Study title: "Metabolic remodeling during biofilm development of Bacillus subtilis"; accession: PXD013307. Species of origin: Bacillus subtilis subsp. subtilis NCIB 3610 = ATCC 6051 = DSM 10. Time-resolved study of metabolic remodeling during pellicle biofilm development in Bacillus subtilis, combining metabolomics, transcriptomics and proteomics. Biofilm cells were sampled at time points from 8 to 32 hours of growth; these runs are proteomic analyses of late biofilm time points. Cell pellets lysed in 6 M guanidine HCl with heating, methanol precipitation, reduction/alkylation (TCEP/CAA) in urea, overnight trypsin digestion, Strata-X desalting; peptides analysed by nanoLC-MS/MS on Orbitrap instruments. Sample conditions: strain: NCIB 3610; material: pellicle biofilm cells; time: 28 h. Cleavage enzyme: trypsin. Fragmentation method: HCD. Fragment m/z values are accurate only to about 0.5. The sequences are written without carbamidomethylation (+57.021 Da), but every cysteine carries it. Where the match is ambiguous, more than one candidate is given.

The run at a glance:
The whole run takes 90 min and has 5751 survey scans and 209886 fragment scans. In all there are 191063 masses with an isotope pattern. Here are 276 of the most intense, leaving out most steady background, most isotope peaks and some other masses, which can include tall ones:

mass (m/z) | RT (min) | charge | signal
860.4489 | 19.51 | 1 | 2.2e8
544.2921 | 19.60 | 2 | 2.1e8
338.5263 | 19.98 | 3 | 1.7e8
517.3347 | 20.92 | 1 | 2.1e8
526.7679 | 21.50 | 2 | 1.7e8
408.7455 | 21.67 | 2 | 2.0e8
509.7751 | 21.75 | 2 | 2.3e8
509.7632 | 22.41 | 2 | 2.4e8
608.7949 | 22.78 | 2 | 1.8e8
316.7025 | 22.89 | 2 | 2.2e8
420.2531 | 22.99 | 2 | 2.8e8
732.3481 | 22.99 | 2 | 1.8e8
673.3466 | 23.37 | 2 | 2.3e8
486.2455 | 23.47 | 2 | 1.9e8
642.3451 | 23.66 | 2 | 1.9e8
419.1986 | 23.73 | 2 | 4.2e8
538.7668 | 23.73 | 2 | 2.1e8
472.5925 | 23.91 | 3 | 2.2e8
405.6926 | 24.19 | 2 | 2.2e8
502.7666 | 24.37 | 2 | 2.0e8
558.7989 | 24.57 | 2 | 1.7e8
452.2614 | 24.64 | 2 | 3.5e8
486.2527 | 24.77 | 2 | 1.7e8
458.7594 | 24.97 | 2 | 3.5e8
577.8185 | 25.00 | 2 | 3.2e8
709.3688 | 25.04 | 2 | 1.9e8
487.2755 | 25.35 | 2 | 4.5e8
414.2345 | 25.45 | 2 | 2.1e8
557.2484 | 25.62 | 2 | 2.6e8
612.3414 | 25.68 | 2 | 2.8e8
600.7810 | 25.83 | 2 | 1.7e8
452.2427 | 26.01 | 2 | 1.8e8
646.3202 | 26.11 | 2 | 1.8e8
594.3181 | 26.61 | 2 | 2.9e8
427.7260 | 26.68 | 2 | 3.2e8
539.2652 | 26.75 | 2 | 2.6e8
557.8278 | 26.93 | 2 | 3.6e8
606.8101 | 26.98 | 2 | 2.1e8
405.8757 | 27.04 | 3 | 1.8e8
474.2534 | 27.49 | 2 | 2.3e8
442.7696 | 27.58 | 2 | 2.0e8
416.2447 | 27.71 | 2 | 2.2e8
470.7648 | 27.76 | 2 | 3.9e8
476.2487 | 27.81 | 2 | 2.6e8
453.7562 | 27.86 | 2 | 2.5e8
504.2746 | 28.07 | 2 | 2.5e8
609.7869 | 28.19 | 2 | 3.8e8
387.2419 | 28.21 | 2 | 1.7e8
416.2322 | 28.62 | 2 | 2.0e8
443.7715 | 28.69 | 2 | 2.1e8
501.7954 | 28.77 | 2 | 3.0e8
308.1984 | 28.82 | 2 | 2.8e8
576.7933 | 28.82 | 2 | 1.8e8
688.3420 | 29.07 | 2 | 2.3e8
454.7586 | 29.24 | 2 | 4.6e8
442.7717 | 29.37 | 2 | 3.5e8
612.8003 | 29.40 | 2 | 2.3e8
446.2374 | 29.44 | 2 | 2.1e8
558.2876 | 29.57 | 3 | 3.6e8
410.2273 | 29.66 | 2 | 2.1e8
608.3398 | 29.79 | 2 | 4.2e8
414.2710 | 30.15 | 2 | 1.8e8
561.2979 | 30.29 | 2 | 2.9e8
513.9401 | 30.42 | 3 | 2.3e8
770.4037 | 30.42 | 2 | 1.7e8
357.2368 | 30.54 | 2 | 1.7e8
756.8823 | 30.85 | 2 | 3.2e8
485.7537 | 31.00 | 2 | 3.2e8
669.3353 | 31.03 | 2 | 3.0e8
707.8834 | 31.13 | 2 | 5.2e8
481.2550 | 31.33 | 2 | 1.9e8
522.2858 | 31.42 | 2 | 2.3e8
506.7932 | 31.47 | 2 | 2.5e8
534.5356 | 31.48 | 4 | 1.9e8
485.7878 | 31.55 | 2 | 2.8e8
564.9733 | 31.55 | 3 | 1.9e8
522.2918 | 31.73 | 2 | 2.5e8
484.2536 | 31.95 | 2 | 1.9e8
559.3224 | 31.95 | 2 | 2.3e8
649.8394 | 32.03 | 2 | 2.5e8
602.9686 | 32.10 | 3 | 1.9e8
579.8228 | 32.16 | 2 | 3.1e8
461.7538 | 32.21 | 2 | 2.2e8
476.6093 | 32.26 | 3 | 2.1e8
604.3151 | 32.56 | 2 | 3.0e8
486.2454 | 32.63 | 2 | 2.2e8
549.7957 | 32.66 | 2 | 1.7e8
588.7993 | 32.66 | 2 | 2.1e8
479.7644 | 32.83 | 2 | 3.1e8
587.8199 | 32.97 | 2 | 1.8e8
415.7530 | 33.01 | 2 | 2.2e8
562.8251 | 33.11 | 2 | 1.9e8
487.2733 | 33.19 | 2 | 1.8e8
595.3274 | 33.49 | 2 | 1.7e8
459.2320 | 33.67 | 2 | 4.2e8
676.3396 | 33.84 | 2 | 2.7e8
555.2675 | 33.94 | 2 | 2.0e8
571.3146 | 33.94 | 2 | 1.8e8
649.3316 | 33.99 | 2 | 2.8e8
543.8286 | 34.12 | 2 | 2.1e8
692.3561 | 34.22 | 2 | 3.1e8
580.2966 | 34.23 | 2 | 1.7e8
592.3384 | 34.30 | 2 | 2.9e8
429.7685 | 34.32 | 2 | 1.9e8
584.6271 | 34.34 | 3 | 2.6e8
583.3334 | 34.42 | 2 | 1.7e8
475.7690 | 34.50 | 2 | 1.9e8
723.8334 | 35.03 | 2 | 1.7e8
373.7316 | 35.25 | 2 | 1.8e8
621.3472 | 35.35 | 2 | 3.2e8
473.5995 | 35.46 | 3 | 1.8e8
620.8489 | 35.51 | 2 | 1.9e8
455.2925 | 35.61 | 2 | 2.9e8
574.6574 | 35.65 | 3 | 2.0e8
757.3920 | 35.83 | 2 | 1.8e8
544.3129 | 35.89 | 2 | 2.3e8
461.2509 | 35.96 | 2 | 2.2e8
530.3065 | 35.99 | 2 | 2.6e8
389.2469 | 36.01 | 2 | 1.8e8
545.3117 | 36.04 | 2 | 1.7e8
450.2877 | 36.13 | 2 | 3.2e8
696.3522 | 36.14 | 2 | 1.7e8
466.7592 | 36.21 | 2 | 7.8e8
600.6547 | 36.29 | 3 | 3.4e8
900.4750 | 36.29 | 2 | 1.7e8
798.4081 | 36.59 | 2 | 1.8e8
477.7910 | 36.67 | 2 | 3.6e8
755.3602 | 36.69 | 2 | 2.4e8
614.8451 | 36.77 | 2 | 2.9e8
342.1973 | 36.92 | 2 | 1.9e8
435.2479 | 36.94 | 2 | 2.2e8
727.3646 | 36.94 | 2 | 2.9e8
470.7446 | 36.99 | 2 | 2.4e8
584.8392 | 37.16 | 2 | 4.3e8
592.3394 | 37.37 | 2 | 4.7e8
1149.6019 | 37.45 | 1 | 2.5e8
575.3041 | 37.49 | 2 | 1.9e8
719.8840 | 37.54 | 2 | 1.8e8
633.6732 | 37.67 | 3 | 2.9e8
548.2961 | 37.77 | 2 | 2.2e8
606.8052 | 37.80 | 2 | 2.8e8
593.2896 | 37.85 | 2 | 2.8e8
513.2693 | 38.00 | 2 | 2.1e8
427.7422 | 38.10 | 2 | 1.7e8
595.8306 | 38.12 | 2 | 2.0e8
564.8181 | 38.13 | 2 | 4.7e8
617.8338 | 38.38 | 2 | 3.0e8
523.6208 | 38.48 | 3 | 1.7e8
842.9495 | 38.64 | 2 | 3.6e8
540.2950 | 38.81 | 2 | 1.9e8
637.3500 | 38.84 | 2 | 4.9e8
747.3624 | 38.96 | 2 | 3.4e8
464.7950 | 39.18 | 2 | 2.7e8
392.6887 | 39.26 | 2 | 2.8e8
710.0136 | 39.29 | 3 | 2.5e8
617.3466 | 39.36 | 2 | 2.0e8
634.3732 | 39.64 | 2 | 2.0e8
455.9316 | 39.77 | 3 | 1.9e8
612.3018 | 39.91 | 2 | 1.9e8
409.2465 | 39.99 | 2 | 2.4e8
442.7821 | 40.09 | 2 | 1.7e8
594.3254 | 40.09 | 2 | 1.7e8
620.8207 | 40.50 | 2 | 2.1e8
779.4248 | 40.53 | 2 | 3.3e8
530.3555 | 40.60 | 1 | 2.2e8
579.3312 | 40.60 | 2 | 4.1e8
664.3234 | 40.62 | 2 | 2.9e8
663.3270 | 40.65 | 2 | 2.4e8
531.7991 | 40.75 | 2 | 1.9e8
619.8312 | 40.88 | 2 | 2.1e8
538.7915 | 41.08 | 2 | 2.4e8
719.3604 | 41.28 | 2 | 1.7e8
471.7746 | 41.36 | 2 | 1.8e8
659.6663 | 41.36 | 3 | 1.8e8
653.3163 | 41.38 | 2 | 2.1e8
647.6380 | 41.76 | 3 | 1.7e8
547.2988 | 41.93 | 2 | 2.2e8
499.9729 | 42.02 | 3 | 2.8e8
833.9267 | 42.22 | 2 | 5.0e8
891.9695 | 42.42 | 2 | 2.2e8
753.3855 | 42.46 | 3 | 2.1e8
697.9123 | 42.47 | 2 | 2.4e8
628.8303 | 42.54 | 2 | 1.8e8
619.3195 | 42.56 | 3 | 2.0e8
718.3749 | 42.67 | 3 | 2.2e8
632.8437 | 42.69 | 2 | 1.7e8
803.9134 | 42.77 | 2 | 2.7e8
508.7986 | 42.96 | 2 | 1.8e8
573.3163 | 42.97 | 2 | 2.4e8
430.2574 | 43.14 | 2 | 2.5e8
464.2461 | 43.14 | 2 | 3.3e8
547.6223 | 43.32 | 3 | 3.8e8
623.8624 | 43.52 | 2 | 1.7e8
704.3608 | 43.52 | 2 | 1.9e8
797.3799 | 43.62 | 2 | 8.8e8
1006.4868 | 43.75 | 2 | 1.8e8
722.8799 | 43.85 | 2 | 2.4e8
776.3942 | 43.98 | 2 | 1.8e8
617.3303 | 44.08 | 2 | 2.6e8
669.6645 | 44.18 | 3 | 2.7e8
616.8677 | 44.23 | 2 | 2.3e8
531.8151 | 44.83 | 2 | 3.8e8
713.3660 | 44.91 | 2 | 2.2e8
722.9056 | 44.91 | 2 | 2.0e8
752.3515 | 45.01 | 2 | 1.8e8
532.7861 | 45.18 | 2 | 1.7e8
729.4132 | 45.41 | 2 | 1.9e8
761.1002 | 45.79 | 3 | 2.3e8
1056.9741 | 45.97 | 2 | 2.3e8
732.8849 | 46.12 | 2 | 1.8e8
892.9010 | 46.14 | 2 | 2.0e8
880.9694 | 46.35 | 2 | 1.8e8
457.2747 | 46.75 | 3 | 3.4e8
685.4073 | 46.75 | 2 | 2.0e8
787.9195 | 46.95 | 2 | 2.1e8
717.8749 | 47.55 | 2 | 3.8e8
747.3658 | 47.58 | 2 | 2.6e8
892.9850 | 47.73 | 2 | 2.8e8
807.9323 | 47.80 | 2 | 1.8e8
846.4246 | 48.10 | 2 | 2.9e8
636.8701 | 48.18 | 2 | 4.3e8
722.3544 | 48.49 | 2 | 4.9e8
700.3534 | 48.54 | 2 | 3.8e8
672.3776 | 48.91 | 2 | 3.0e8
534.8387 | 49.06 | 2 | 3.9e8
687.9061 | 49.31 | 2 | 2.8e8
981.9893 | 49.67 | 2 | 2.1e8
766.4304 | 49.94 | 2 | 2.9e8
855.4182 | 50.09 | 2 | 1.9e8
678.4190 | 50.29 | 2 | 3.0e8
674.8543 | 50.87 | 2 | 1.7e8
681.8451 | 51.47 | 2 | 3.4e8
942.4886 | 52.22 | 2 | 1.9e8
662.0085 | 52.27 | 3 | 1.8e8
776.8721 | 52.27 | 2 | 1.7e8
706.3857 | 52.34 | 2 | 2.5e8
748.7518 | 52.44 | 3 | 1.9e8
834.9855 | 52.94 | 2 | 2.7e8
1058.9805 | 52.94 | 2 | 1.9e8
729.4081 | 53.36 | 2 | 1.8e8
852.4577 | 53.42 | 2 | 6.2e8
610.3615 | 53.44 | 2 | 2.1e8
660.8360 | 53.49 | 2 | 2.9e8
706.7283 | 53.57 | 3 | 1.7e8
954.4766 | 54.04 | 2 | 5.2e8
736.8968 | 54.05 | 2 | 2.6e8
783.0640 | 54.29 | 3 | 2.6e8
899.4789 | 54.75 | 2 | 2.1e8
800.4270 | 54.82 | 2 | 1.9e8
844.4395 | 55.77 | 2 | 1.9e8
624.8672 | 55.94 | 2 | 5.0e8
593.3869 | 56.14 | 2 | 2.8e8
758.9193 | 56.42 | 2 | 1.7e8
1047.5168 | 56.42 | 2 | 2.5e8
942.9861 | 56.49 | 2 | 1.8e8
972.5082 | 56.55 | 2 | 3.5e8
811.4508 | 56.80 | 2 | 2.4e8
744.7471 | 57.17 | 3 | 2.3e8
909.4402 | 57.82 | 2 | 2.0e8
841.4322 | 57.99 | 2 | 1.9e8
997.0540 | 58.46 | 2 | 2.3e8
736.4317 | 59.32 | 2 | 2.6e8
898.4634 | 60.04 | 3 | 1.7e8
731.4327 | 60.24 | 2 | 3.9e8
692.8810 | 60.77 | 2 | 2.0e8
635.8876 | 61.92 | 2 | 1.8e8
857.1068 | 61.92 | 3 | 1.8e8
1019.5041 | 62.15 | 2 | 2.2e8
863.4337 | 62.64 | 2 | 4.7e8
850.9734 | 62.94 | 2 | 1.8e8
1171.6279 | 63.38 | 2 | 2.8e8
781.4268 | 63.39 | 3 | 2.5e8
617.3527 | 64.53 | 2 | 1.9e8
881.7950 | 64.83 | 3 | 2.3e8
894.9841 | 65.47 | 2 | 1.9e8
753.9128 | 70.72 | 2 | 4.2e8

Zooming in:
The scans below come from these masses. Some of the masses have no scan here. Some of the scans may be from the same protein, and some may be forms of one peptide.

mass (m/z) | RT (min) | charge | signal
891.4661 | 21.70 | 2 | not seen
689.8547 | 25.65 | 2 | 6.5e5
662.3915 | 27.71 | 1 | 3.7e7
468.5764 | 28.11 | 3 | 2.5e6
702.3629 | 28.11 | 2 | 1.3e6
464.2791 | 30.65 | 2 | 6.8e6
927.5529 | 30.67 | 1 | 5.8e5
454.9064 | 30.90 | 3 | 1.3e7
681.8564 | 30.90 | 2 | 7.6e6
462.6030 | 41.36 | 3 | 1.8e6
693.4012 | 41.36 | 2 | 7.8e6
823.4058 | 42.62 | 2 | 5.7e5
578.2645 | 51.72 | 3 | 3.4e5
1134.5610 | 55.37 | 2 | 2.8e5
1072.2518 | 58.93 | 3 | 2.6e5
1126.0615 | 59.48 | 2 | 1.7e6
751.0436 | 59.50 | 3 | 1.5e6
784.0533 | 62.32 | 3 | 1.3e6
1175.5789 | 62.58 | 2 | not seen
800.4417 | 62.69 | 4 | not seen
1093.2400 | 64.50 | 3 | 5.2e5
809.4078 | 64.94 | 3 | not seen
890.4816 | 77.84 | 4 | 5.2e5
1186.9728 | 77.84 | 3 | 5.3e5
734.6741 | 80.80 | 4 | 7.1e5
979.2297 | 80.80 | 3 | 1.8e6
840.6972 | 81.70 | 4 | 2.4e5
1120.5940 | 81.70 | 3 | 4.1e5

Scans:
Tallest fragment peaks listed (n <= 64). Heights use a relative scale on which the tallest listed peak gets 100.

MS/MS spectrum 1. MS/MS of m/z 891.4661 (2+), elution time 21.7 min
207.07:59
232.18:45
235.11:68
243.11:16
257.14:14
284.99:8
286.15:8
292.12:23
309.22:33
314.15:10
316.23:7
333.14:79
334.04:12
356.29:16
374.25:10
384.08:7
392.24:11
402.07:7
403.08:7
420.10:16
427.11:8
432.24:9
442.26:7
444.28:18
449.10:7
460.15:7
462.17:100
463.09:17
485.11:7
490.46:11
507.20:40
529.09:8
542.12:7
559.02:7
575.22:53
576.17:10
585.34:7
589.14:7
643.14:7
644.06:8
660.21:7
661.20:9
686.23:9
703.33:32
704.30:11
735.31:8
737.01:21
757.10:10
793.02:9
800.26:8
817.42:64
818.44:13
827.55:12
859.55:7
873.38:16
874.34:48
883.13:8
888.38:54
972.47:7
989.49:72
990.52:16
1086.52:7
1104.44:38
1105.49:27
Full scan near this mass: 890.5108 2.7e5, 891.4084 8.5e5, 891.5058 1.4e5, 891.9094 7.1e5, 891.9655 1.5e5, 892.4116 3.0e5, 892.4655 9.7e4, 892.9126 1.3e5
Top candidate: no confident match

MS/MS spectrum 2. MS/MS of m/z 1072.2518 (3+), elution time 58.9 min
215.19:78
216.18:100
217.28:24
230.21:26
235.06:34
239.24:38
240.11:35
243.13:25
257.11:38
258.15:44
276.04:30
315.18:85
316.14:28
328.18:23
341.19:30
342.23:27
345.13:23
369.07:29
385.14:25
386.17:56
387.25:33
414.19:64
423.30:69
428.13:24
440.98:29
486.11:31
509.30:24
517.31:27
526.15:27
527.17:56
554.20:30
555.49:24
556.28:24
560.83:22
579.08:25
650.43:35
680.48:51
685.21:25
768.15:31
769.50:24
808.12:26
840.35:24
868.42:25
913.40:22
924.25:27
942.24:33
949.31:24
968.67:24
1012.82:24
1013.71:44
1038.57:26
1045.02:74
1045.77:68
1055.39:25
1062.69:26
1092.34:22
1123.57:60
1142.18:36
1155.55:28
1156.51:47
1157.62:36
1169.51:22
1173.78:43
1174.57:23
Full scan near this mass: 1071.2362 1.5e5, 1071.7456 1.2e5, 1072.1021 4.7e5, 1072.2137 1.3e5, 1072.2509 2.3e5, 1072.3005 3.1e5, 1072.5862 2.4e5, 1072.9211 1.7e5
Top candidate: SQVVLIDITGVPVVDTM(+15.99)VAHHIIQASEAVR isolated at M+1
Confidence in the match: fairly high, 85%
Lower-ranked matches: something else (very low, 15%)
Protein: RsbT co-antagonist protein RsbRA (rsbRA, P42409)
Peak labels: y3 at 345.13, y10 at 1123.57, y19^2+ at 1045.02, y22^2+ at 1173.78, b2 at 216.18, b3 at 315.18, b4 at 414.19, b5 at 527.17, b8 at 868.42, b18^2+ at 942.24, y3-17 at 328.18, b5-18 at 509.30, y15^2+ or a8 at 840.35, b19-18^2+ or y9-18 at 968.67

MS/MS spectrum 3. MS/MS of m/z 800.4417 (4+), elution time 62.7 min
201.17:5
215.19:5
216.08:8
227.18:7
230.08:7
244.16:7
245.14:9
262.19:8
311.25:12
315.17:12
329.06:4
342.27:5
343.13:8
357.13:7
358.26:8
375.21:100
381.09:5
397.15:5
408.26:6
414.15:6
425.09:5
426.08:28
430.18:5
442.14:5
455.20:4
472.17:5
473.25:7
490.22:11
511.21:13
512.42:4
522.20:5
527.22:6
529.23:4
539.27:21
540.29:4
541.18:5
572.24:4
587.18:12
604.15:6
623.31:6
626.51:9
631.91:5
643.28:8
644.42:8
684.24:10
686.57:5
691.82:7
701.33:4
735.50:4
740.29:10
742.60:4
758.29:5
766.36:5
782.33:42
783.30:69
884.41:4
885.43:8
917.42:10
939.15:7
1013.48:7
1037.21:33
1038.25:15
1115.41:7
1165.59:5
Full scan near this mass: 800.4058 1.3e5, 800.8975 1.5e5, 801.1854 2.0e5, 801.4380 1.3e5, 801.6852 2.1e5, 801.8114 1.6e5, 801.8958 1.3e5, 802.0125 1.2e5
Top candidate: unassigned

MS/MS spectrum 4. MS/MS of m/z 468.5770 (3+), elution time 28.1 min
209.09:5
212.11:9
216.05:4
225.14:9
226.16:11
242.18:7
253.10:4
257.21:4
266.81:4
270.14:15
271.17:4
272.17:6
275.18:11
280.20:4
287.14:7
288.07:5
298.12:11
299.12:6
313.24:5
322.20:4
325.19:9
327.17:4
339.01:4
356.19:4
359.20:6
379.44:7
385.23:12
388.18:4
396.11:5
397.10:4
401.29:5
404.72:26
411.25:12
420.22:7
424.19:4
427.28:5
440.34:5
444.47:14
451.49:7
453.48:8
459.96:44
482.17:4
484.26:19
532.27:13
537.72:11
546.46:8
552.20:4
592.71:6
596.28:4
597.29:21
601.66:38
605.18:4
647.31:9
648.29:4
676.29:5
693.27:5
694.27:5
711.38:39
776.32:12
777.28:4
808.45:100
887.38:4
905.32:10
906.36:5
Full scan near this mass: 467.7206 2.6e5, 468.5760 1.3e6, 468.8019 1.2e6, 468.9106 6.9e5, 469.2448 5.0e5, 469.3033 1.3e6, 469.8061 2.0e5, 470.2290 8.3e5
Top candidate: ALQWEEDGSIKK
Confidence in the match: high, 99%
Protein: Probable quorum-quenching lactonase YtnP (ytnP, O34760)
Peak labels: y2 at 275.18, y3 at 388.18, y5 at 532.27, y6 at 647.31, y7 at 776.32, y8 at 905.32, y8^2+ at 453.48, b3 at 313.24, b4-17 at 482.17, y9-17^2+ or y9-18^2+ at 537.72, y6 isotope at 648.29, y7 isotope at 777.28, y8 isotope at 906.36

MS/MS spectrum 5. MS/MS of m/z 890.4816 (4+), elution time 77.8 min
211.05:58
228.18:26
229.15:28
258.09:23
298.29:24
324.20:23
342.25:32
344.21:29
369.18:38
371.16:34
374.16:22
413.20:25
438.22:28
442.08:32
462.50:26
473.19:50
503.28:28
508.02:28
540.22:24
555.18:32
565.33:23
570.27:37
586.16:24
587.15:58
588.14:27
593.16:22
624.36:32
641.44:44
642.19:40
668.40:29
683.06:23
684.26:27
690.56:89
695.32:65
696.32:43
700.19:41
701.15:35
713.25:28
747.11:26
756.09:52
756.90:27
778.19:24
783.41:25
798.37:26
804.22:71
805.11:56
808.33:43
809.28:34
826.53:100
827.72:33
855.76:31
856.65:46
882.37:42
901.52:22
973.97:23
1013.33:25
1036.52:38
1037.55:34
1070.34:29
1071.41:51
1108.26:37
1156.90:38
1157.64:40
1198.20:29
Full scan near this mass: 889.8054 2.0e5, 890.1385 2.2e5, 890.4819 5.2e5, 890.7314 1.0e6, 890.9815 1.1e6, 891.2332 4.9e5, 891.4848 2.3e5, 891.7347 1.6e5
Top candidate: IALQELSAPLIPVFENITVMPLVGTIDT(+79.97)ERAK
Confidence in the match: fairly high, 95%
Protein: RsbT co-antagonist protein RsbRA (rsbRA, P42409)
Peak labels: y3 at 374.16, y4 at 503.28, y5 at 684.26, y8 at 1013.33, y9 at 1070.34, y12^2+ at 690.56, y13^2+ at 756.09, y21^3+ at 804.22, b3 at 298.29, b5 at 555.18, b6 at 668.40, b8 at 826.53, b9^2+ at 462.50, b10 at 1036.52, b14^2+ or y13-18^2+ at 747.11, y20^2+ or y21-98^2+ at 1156.90, b8 isotope at 827.72

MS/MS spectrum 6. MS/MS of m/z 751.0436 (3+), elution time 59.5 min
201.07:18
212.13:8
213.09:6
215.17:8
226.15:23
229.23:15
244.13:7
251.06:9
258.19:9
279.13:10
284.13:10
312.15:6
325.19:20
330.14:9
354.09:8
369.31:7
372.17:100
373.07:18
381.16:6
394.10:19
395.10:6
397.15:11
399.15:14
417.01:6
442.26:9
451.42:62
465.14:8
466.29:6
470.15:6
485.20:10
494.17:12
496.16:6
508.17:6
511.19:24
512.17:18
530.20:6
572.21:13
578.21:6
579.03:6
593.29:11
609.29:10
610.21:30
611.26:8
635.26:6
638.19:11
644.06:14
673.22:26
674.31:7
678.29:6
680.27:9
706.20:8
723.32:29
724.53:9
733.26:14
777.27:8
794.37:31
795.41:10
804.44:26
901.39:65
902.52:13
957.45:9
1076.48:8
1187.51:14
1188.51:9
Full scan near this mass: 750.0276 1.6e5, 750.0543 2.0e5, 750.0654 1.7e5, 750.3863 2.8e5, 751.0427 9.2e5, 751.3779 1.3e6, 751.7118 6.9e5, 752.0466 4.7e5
Top candidate: NPLWVLAYDDYPMTSIPQK
Confidence in the match: high, 99%
Protein: Probable quorum-quenching lactonase YtnP (ytnP, O34760)
Peak labels: y3 at 372.17, y4 at 485.20, y5 at 572.21, y6 at 673.22, y7 at 804.44, y8 at 901.39, y8^2+ at 451.42, b2 at 212.13, b3 at 325.19, b4 at 511.19, b5 at 610.21, b6 at 723.32, b7 at 794.37, b8 at 957.45, b10 at 1187.51, y3-18 at 354.09, b4-17 at 494.17, b5-17 at 593.29, b7-17 at 777.27, y3 isotope at 373.07, b5 isotope at 611.26, y6 isotope at 674.31, b7 isotope at 795.41, y8 isotope at 902.52, b10 isotope at 1188.51

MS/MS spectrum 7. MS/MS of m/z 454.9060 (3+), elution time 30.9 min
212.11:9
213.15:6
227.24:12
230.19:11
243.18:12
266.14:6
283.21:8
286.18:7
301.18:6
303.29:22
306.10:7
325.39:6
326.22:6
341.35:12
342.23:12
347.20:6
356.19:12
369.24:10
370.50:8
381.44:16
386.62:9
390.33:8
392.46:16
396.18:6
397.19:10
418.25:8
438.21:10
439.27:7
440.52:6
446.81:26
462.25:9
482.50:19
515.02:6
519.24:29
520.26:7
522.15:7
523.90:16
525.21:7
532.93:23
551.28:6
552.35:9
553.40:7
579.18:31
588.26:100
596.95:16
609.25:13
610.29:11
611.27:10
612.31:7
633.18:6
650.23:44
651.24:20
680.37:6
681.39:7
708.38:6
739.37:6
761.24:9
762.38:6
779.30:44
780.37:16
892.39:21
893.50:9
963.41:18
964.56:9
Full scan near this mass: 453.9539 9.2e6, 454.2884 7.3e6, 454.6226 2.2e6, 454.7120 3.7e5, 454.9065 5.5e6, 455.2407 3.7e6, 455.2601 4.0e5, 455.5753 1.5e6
Top candidate: GIQTALEMTDRK
Confidence in the match: high, 99%
Protein: RsbT co-antagonist protein RsbRA (rsbRA, P42409)
Peak labels: y2 at 303.29, y3 at 418.25, y4 at 519.24, y5 at 650.23, y6 at 779.30, y6^2+ at 390.33, y7 at 892.39, y7^2+ at 446.81, y8 at 963.41, y8^2+ at 482.50, y9^2+ at 532.93, y10^2+ at 596.95, b11^2+ at 609.25, y2-17 at 286.18, y5-17 at 633.18, y9-18^2+ at 523.90, y10-18^2+ or y10-17^2+ at 588.26, y4 isotope at 520.26, y5 isotope at 651.24, y6 isotope at 780.37, y7 isotope at 893.50, y8 isotope at 964.56

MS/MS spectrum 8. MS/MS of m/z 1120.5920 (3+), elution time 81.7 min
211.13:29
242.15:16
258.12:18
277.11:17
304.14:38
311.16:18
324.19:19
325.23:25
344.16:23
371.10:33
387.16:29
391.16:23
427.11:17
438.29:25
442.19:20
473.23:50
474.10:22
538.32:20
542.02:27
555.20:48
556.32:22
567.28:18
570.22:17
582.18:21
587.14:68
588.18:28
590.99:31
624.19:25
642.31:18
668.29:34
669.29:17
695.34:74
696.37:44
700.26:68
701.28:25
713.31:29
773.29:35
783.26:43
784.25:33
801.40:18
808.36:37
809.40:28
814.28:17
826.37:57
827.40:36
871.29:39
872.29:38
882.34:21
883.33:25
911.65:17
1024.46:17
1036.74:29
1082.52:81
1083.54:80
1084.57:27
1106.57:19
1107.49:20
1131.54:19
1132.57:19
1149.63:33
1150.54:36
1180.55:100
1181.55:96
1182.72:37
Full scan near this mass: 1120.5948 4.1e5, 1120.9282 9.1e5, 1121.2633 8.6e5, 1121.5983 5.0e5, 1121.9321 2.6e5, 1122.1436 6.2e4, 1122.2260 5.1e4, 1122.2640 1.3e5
Relative to scan 5, this peptide measures about 199.14 Da lighter. Shared peaks include that scan's b5, b6 and b8. Moved by the same mass: scan 5's y4 to 304.14 (y2 here), y8 to 814.28 (y6 here), y9 to 871.29 (y7 here).
Top candidate: IALQELSAPLIPVFENITVMPLVGTIDT(+79.97)ER
Confidence in the match: fairly high, 85%
Lower-ranked matches: something else (very low, 15%)
Protein: RsbT co-antagonist protein RsbRA (rsbRA, P42409)
Peak labels: y2 at 304.14, y5 at 713.31, y6 at 814.28, y7 at 871.29, y10 at 1180.55, b5 at 555.20, b6 at 668.29, b8 at 826.37, b11 at 1149.63, y3-98 at 387.16, y4-18 at 582.18, y7-98 at 773.29, y10-98 at 1082.52, b5-17 at 538.32, b8-18 at 808.36, b11-18 at 1131.54, b5 isotope at 556.32, b6 isotope at 669.29, b8 isotope at 827.40

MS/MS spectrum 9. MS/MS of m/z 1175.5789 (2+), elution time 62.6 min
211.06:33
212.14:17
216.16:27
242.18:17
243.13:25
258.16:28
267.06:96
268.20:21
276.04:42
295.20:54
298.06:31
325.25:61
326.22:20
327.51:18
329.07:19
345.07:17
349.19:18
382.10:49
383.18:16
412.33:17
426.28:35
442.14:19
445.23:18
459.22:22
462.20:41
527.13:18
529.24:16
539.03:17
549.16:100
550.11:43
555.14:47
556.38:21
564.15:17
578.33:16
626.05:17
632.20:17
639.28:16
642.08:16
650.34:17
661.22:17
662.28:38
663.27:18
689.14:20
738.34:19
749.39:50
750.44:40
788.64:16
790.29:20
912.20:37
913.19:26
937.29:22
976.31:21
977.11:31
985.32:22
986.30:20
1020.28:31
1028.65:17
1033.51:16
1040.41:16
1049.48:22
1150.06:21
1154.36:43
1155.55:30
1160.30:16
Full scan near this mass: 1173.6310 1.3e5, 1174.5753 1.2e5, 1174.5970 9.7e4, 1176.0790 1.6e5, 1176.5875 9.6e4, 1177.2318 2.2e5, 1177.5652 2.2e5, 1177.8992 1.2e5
Top candidate: FFSPINTEIFNQYSISWEK
Confidence in the match: high, 99%
Protein: RsbT co-antagonist protein RsbRA (rsbRA, P42409)
Peak labels: y2 at 276.04, y3 at 462.20, y4 at 549.16, y5 at 662.28, y6 at 749.39, y7 at 912.20, y8 at 1040.41, y9 at 1154.36, y17^2+ at 1028.65, b2 at 295.20, b3 at 382.10, b9 at 1049.48, y2-18 at 258.16, y3-17 at 445.23, b6-17 at 689.14, b7-17 at 790.29, a2 at 267.06, a5 at 564.15, b3 isotope at 383.18, y4 isotope at 550.11, y5 isotope at 663.27, y7 isotope at 913.19, y9 isotope at 1155.55

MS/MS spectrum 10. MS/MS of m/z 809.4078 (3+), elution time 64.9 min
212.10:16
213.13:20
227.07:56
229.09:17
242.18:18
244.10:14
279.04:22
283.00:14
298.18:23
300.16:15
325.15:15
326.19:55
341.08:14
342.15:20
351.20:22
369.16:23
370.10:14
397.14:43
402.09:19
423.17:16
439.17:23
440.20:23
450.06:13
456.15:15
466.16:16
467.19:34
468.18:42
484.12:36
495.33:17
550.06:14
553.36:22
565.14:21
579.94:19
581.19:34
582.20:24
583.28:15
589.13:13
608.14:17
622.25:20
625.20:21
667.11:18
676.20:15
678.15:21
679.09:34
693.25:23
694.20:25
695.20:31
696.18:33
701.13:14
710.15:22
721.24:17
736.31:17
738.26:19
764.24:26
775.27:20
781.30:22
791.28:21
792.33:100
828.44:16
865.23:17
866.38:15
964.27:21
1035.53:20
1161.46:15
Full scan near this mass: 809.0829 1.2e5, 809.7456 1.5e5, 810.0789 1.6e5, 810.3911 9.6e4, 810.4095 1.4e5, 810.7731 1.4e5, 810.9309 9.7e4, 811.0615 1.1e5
Top candidate: LVSVFPNAVIYTSAVEWDEMR
Confidence in the match: fairly high, 90%
Protein: Probable quorum-quenching lactonase YtnP (ytnP, O34760)
Peak labels: y4 at 550.06, y5 at 736.31, y6 at 865.23, y7 at 964.27, y8 at 1035.53, y11^2+ at 694.20, b2 at 213.13, b3 at 300.16, b8 at 828.44, b13^2+ at 696.18

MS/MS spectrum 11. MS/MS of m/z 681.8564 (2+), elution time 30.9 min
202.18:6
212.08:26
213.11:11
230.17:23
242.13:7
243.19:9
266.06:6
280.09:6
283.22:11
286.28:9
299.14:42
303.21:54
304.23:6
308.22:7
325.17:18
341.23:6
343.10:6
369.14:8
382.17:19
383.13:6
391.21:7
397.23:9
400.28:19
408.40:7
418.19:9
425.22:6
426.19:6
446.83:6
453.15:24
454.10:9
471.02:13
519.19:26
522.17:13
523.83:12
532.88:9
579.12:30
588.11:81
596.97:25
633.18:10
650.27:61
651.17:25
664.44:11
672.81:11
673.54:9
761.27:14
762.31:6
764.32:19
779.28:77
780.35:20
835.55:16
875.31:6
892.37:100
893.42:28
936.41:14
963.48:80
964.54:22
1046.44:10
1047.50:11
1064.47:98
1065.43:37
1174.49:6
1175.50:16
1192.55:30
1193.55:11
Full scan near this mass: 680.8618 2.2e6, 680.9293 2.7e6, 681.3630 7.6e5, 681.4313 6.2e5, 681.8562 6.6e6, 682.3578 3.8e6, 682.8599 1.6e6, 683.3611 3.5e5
The same neutral mass as scan 7, at another charge and at about the same time. The peaks in common include that scan's y4, y5, y6, y7, y7^2+, y8, y9^2+ and y10^2+.
Top candidate: GIQTALEMTDRK
Confidence in the match: high, 99%
Protein: RsbT co-antagonist protein RsbRA (rsbRA, P42409)
Peak labels: y2 at 303.21, y3 at 418.19, y4 at 519.19, y5 at 650.27, y6 at 779.28, y7 at 892.37, y7^2+ at 446.83, y8 at 963.48, y9 at 1064.47, y9^2+ at 532.88, y10 at 1192.55, y10^2+ at 596.97, b3 at 299.14, b4 at 400.28, y5-17 at 633.18, y6-18 at 761.27, y7-17 at 875.31, y9-18 at 1046.44, y9-17 at 1047.50, y9-18^2+ at 523.83, y10-18 at 1174.49, y10-17 at 1175.50, b4-18 at 382.17, b5-18 at 453.15, parent-18^2+ at 672.81, y5 isotope at 651.17, y6 isotope at 780.35, y7 isotope at 893.42, y8 isotope at 964.54, y9 isotope at 1065.43, y10 isotope at 1193.55

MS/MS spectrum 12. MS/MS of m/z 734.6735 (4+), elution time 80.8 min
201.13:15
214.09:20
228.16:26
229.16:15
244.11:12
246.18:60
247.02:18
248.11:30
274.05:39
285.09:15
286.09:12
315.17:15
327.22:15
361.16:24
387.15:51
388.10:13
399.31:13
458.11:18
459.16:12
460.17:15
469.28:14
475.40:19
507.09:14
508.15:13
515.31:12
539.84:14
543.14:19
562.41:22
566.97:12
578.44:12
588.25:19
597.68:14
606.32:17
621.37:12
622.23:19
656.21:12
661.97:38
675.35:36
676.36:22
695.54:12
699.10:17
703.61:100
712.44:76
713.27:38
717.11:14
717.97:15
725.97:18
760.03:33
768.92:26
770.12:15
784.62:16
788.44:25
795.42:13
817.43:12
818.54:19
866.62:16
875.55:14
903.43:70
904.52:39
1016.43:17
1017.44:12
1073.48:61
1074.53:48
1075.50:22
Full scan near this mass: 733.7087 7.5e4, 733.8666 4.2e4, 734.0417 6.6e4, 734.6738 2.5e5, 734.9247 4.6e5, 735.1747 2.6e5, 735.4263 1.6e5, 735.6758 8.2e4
Top candidate: CLLAGIRPEIAQTIVNLGIDLSQVITK
Confidence in the match: high, 99%
Protein: RsbT co-antagonist protein RsbRA (rsbRA, P42409)
Peak labels: y2 at 248.11, y3 at 361.16, y4 at 460.17, y5 at 588.25, y6 at 675.35, y7 at 788.44, y8 at 903.43, y9 at 1016.43, y10 at 1073.48, b2 at 274.05, b3 at 387.15, b4 at 458.11, b5 at 515.31, b10^2+ at 562.41, b12^2+ at 661.97, b13^2+ at 712.44, b14^2+ at 768.92, b15^2+ at 818.54, b16^2+ at 875.55, b14-18^2+ at 760.03, b16-18^2+ at 866.62, a2 at 246.18, b3 isotope at 388.10, y8 isotope at 904.52, y9 isotope at 1017.44

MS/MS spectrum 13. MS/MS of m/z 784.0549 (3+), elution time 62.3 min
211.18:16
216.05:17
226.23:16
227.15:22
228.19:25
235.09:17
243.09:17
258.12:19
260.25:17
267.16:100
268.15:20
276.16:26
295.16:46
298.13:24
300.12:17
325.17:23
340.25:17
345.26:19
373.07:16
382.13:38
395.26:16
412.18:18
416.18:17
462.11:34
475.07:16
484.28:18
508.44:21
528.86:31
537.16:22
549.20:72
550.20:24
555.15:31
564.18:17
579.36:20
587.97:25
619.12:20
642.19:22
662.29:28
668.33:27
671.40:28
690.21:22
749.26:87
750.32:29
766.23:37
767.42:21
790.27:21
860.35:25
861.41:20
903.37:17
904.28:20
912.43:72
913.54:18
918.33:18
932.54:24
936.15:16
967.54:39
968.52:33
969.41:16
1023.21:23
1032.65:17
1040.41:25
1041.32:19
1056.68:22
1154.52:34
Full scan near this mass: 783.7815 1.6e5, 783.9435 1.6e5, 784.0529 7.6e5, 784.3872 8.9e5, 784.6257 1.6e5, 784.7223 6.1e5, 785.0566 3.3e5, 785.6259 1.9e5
Same neutral mass as scan 9, in a different charge state and at about the same time. Recurring here: scan 9's y2, y3, y4, y5, y6, y7, y8 and y9.
Top candidate: FFSPINTEIFNQYSISWEK
Confidence in the match: high, 99%
Protein: RsbT co-antagonist protein RsbRA (rsbRA, P42409)
Peak labels: y2 at 276.16, y3 at 462.11, y4 at 549.20, y5 at 662.29, y6 at 749.26, y7 at 912.43, y8 at 1040.41, y9 at 1154.52, b2 at 295.16, b3 at 382.13, y2-18 at 258.12, a2 at 267.16, y4 isotope at 550.20, y6 isotope at 750.32, y7 isotope at 913.54, y8 isotope at 1041.32

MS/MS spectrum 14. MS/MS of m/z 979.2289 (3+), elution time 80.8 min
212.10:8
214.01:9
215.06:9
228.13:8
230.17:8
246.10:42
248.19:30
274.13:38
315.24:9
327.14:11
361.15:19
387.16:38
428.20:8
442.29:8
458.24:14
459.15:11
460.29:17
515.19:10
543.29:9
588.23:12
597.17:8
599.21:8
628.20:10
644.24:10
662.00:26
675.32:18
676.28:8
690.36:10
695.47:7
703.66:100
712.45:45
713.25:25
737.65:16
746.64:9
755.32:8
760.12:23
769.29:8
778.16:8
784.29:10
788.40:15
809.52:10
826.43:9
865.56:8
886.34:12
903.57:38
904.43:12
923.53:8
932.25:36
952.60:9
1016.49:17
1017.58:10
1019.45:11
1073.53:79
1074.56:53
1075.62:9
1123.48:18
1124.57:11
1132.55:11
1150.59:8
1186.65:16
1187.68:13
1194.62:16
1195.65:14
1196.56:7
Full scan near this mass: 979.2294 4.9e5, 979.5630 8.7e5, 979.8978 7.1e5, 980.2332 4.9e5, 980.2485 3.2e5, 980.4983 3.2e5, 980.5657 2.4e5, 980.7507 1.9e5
Same neutral mass as scan 12, at another charge and at about the same time. Recurring here: scan 12's y3, y4, y5, y6, y7, y8, y9 and y10.
Top candidate: CLLAGIRPEIAQTIVNLGIDLSQVITK
Confidence in the match: high, 99%
Protein: RsbT co-antagonist protein RsbRA (rsbRA, P42409)
Peak labels: y2 at 248.19, y3 at 361.15, y4 at 460.29, y5 at 588.23, y6 at 675.32, y7 at 788.40, y8 at 903.57, y9 at 1016.49, y10 at 1073.53, y11 at 1186.65, b2 at 274.13, b3 at 387.16, b4 at 458.24, b5 at 515.19, b6 at 628.20, b7 at 784.29, b10 at 1123.48, b11 at 1194.62, b12^2+ at 662.00, b13^2+ at 712.45, b17^2+ at 932.25, y2-18 at 230.17, y4-18 at 442.29, b15-18^2+ at 809.52, a2 at 246.10, y6 isotope at 676.28, y8 isotope at 904.43, y9 isotope at 1017.58, b10 isotope at 1124.57, y11 isotope at 1187.68, b11 isotope at 1195.65

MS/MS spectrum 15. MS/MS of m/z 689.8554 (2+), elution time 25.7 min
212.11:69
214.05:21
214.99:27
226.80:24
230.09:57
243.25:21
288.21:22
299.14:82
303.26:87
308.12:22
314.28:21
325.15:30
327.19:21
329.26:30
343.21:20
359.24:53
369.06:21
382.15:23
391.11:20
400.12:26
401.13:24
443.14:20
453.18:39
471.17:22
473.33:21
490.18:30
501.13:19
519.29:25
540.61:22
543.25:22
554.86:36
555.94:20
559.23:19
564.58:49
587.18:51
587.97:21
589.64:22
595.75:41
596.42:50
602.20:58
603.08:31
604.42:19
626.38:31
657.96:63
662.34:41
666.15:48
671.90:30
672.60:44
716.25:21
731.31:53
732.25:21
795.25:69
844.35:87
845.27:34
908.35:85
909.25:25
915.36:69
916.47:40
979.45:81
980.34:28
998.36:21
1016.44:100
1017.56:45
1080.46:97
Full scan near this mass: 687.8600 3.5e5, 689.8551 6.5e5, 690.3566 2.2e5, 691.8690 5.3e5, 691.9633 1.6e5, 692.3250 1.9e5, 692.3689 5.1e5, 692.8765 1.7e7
Compared with scan 11, this peptide measures about 16.00 Da heavier. Shared peaks include scan 11's b3, b4, y2 and y4. Moved by the same mass: that scan's y5 to 666.15, y6 to 795.25, y7 to 908.35, y8 to 979.45, y9 to 1080.46.
Top candidate: GIQTALEM(+15.99)TDRK
Confidence in the match: high, 99%
Protein: RsbT co-antagonist protein RsbRA (rsbRA, P42409)
Peak labels: y2 at 303.26, y4 at 519.29, y5 at 666.15, y6 at 795.25, y7 at 908.35, y8 at 979.45, y8^2+ at 490.18, y9 at 1080.46, y9^2+ at 540.61, b3 at 299.14, b4 at 400.12, b5 at 471.17, y4-18 at 501.13, b4-18 at 382.15, b5-18 at 453.18, a5 at 443.14, y7 isotope at 909.25, y8 isotope at 980.34

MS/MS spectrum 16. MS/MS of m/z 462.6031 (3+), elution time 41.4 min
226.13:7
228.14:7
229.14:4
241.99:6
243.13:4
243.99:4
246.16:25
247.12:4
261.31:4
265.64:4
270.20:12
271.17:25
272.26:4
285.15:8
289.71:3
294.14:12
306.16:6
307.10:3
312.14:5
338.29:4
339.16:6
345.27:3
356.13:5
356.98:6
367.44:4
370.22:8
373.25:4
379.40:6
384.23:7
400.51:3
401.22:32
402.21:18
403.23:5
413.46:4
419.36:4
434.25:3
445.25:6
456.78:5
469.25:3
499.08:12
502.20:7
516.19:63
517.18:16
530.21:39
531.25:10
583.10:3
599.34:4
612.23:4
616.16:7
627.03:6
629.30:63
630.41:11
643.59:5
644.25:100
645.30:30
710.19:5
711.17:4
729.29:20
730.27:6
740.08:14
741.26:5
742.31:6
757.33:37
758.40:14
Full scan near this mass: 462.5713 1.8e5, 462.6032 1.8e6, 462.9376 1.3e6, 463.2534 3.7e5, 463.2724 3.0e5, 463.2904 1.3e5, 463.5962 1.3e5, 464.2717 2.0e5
Top candidate: RIMENLLNGVVK
Confidence in the match: high, 99%
Protein: RsbT co-antagonist protein RsbRA (rsbRA, P42409)
Peak labels: y2 at 246.16, y3 at 345.27, y4 at 402.21, y5 at 516.19, y6 at 629.30, b2 at 270.20, b3 at 401.22, b4 at 530.21, b5 at 644.25, b6 at 757.33, y2-18 at 228.14, y4 isotope at 403.23, y5 isotope at 517.18, b4 isotope at 531.25, y6 isotope at 630.41, b5 isotope at 645.30, b6 isotope at 758.40

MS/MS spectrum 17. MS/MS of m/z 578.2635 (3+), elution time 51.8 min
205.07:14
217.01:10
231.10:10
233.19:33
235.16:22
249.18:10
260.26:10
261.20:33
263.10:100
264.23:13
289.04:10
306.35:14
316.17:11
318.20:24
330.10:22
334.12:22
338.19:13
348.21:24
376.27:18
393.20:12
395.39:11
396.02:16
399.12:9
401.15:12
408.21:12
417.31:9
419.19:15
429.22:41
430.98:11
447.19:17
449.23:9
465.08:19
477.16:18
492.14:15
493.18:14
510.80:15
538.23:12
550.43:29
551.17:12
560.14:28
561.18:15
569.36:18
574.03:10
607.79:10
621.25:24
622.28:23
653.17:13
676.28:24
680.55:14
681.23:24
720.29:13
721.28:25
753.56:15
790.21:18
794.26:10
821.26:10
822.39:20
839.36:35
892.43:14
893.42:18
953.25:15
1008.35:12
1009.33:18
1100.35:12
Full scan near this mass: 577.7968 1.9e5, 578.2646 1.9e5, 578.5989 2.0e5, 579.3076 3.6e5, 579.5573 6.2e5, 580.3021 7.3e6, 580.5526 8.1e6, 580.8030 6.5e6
Top candidate: DAWFIFYHDAEYR
Confidence in the match: fairly high, 90%
Protein: Probable quorum-quenching lactonase YtnP (ytnP, O34760)
Peak labels: y2 at 338.19, y4 at 538.23, y5 at 653.17, y6 at 790.21, y6^2+ at 396.02, y7 at 953.25, y7^2+ at 477.16, y8 at 1100.35, y3-18 at 449.23

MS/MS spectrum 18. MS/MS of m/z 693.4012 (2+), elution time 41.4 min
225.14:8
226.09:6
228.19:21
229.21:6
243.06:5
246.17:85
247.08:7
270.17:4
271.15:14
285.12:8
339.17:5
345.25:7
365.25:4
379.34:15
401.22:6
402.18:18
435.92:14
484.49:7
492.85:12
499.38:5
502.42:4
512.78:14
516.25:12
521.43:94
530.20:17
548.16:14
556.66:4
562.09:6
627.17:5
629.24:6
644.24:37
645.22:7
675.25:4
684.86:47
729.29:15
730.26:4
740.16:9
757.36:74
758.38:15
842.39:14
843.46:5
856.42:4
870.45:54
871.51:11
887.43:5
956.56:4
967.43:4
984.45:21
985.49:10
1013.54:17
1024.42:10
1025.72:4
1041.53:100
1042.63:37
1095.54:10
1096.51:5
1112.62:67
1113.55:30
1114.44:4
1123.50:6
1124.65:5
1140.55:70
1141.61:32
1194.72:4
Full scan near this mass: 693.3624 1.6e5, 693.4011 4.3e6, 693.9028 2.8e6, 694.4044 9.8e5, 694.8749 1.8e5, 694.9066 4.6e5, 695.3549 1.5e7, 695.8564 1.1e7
The same neutral mass as scan 16, at another charge and at about the same time. Recurring here: that scan's b4, b5, b6, y2, y3, y4, y5 and y6.
Top candidate: RIMENLLNGVVK
Confidence in the match: high, 99%
Protein: RsbT co-antagonist protein RsbRA (rsbRA, P42409)
Peak labels: y2 at 246.17, y3 at 345.25, y4 at 402.18, y5 at 516.25, y6 at 629.24, y8 at 856.42, y9 at 985.49, b2 at 270.17, b3 at 401.22, b4 at 530.20, b5 at 644.24, b6 at 757.36, b6^2+ at 379.34, b7 at 870.45, b7^2+ at 435.92, b8 at 984.45, b8^2+ at 492.85, b9 at 1041.53, b9^2+ at 521.43, b10 at 1140.55, y2-18 at 228.19, b5-17 at 627.17, b9-17 at 1024.42, b10-17 at 1123.50, a7 at 842.39, a8 at 956.56, a9 at 1013.54, b5 isotope at 645.22, b6 isotope at 758.38, b7 isotope at 871.51, b9 isotope at 1042.63, b10-17 isotope at 1124.65, b10 isotope at 1141.61

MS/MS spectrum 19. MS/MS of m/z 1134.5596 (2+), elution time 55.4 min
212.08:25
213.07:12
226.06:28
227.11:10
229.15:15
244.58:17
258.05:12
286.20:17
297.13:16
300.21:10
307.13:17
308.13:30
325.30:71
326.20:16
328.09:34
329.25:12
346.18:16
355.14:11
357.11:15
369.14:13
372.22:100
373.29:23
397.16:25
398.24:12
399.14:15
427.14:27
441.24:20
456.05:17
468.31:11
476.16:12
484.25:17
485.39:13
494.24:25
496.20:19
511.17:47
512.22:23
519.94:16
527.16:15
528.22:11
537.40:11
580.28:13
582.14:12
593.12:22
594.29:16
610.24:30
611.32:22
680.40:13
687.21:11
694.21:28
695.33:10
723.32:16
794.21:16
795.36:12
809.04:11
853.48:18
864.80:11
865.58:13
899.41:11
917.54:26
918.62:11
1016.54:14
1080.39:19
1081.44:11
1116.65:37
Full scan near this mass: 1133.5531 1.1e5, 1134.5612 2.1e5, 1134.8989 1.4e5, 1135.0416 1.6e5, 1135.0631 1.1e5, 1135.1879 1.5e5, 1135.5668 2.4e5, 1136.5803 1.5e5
Top candidate: NPLWVLAYDDYPM(+15.99)TSIPQK isolated at M+1
Confidence in the match: high, 99%
Protein: Probable quorum-quenching lactonase YtnP (ytnP, O34760)
Peak labels: y3 at 372.22, y8 at 917.54, y9 at 1080.39, b2 at 212.08, b3 at 325.30, b4 at 511.17, b5 at 610.24, b6 at 723.32, y3-17 at 355.14, y4-17 at 468.31, y8-18 at 899.41, b3-18 at 307.13, b3-17 at 308.13, b4-17 at 494.24, a3 at 297.13, y3 isotope at 373.29, y8 isotope at 918.62, y9 isotope at 1081.44

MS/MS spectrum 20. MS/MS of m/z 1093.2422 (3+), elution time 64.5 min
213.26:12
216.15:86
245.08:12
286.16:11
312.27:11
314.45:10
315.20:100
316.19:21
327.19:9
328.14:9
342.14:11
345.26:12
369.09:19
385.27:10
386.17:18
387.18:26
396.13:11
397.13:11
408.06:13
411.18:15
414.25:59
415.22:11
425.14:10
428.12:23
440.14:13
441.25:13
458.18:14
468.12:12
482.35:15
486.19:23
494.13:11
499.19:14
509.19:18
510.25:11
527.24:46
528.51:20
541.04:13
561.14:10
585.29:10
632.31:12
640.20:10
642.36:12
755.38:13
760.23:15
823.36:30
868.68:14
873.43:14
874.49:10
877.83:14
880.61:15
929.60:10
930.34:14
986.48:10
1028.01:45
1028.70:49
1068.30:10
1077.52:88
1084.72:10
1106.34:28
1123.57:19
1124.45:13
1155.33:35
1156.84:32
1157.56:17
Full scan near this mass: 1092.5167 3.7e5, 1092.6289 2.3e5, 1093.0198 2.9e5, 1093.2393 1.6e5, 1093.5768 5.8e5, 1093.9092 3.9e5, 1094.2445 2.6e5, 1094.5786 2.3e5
Top candidate: SQVVLIDITGVPVVDT(+79.97)MVAHHIIQASEAVR
Confidence in the match: medium, 80%
Lower-ranked matches: something else (very low, 20%)
Protein: RsbT co-antagonist protein RsbRA (rsbRA, P42409), if the peptide is right
Peak labels: y3 at 345.26, y5 at 561.14, y6 at 632.31, y7 at 760.23, y8 at 873.43, y9 at 986.48, y10 at 1123.57, y16^2+ at 929.60, y18^2+ at 1028.70, y21^2+ at 1155.33, b2 at 216.15, b3 at 315.20, b4 at 414.25, b5 at 527.24, b6 at 640.20, b7 at 755.38, b8 at 868.68, y3-18 at 327.19, y22-98^2+ at 1156.84, b4-18 at 396.13, b4-17 at 397.13, b5-18 at 509.19, y19^2+ or y20-98^2+ at 1077.52, b4 isotope at 415.22, y8 isotope at 874.49, y10 isotope at 1124.45

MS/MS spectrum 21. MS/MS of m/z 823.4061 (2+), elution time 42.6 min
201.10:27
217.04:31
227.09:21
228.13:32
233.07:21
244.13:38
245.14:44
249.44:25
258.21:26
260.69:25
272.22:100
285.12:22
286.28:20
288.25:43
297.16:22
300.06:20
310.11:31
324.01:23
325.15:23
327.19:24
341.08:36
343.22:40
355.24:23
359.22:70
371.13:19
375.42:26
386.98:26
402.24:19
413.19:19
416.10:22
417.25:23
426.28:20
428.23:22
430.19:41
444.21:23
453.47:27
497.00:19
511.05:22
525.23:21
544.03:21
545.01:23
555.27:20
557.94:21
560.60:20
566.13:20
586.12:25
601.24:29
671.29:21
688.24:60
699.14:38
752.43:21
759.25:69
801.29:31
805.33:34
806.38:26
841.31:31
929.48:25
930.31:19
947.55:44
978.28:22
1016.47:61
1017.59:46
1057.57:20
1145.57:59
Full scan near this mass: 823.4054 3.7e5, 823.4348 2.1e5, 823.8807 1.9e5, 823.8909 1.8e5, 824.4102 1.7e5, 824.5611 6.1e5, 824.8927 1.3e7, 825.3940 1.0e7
Top candidate: DENAAESQISELALR
Confidence in the match: high, 99%
Protein: RsbT co-antagonist protein RsbRA (rsbRA, P42409)
Peak labels: y2 at 288.25, y5 at 601.24, y6 at 688.24, y7 at 801.29, y8 at 929.48, y9 at 1016.47, y10 at 1145.57, b2 at 245.14, b4 at 430.19, y6-17 at 671.29, b2-18 at 227.09, b4-17 at 413.19, b7-18 at 699.14, a2 at 217.04, a4 at 402.24, b3-18 or y3-18 at 341.08, y3 or b3 at 359.22, y8 isotope at 930.31, y9 isotope at 1017.59

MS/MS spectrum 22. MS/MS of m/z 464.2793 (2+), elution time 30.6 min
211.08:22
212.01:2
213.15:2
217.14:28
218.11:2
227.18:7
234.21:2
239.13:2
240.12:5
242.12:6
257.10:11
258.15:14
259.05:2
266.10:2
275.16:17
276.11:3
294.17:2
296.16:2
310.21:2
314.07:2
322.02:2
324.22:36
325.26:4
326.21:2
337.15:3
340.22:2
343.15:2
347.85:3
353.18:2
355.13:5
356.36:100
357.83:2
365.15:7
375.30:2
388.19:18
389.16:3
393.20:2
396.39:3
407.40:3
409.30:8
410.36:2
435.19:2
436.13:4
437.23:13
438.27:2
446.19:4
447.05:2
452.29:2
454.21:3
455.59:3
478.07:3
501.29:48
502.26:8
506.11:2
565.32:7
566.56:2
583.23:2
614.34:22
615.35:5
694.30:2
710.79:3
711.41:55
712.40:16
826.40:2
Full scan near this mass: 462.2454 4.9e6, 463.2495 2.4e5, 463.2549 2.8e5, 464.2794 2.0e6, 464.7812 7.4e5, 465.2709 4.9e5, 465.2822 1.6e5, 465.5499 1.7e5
Top candidate: TDPILIQK
Confidence in the match: high, 99%
Protein: Probable quorum-quenching lactonase YtnP (ytnP, O34760)
Peak labels: y2 at 275.16, y3 at 388.19, y4 at 501.29, y5 at 614.34, y6 at 711.41, y6^2+ at 356.36, y7 at 826.40, b2 at 217.14, y2-18 at 257.10, y2-17 at 258.15, y3 isotope at 389.16, y4 isotope at 502.26, y5 isotope at 615.35, y6 isotope at 712.40

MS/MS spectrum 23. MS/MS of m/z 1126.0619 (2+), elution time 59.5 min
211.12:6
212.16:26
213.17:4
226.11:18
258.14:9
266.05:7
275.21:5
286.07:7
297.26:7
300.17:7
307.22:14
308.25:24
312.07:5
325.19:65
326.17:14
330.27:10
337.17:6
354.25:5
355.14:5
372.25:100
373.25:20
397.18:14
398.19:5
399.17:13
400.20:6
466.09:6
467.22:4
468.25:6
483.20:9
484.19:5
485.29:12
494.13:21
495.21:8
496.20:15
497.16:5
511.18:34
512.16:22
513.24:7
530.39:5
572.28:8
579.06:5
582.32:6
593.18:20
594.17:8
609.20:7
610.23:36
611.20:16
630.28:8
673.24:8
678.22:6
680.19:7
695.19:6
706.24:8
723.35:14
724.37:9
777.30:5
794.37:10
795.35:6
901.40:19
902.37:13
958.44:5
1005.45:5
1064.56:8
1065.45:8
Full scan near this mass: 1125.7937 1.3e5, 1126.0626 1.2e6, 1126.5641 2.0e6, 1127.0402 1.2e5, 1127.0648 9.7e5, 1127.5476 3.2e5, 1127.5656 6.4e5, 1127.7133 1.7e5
Same neutral mass as scan 6, in a different charge state and at about the same time. Shared peaks include scan 6's b5, b6, b7, y3, y4, y5, y6 and y8.
Top candidate: NPLWVLAYDDYPMTSIPQK
Confidence in the match: high, 99%
Protein: Probable quorum-quenching lactonase YtnP (ytnP, O34760)
Peak labels: y2 at 275.21, y3 at 372.25, y4 at 485.29, y5 at 572.28, y6 at 673.24, y8 at 901.40, y9 at 1064.56, b2 at 212.16, b3 at 325.19, b4 at 511.18, b5 at 610.23, b6 at 723.35, b7 at 794.37, y2-17 at 258.14, y4-17 at 468.25, b3-18 at 307.22, b4-17 at 494.13, b5-17 at 593.18, b6-17 at 706.24, b7-17 at 777.30, a3 at 297.26, a4 at 483.20, a5 at 582.32, y3 isotope at 373.25, b4-17 isotope at 495.21, b5-17 isotope at 594.17, b5 isotope at 611.20, b7 isotope at 795.35, y8 isotope at 902.37

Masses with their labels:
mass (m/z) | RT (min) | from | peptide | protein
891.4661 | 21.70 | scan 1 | no label | -
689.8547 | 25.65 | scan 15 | GIQTALEM(+15.99)TDRK | rsbRA
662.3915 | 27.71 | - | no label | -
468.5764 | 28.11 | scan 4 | ALQWEEDGSIKK | ytnP
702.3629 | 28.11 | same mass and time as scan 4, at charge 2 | ALQWEEDGSIKK | ytnP
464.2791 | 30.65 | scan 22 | TDPILIQK | ytnP
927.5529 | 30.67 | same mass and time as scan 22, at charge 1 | TDPILIQK | ytnP
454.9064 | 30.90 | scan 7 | GIQTALEMTDRK | rsbRA
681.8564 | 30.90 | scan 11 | GIQTALEMTDRK | rsbRA
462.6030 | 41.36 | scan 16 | RIMENLLNGVVK | rsbRA
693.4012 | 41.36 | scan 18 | RIMENLLNGVVK | rsbRA
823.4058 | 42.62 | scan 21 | DENAAESQISELALR | rsbRA
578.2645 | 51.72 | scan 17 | DAWFIFYHDAEYR | ytnP
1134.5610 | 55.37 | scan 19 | NPLWVLAYDDYPM(+15.99)TSIPQK isolated at M+1 | ytnP
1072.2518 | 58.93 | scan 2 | SQVVLIDITGVPVVDTM(+15.99)VAHHIIQASEAVR isolated at M+1 | rsbRA
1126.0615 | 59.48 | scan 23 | NPLWVLAYDDYPMTSIPQK | ytnP
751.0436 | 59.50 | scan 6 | NPLWVLAYDDYPMTSIPQK | ytnP
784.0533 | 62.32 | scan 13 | FFSPINTEIFNQYSISWEK | rsbRA
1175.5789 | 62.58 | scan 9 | FFSPINTEIFNQYSISWEK | rsbRA
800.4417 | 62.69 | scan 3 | no label | -
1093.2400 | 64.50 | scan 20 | SQVVLIDITGVPVVDT(+79.97)MVAHHIIQASEAVR (uncertain) | rsbRA, if the peptide is right
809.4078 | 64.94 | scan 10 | LVSVFPNAVIYTSAVEWDEMR | ytnP
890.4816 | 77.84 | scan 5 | IALQELSAPLIPVFENITVMPLVGTIDT(+79.97)ERAK | rsbRA
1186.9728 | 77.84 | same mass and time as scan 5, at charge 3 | IALQELSAPLIPVFENITVMPLVGTIDT(+79.97)ERAK | rsbRA
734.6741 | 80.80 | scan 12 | CLLAGIRPEIAQTIVNLGIDLSQVITK | rsbRA
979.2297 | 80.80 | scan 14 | CLLAGIRPEIAQTIVNLGIDLSQVITK | rsbRA
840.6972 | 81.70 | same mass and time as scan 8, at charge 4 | IALQELSAPLIPVFENITVMPLVGTIDT(+79.97)ER | rsbRA
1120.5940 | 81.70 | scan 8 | IALQELSAPLIPVFENITVMPLVGTIDT(+79.97)ER | rsbRA

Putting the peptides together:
- Scans 2, 5, 7, 8, 9, 11, 12, 13, 14, 15, 16, 18 and 21: 8 peptides of RsbT co-antagonist protein RsbRA (rsbRA, P42409). These scans cover residues 59-73, 119-137, 144-187, 190-219, 225-251 and 257-268 of its 274 residues. Scan 20 may belong here too.
- Scans 4, 6, 10, 17, 19, 22 and 23: 5 peptides of Probable quorum-quenching lactonase YtnP (ytnP, O34760). These scans cover residues 51-58, 128-148, 221-239 and 250-274 of its 281 residues.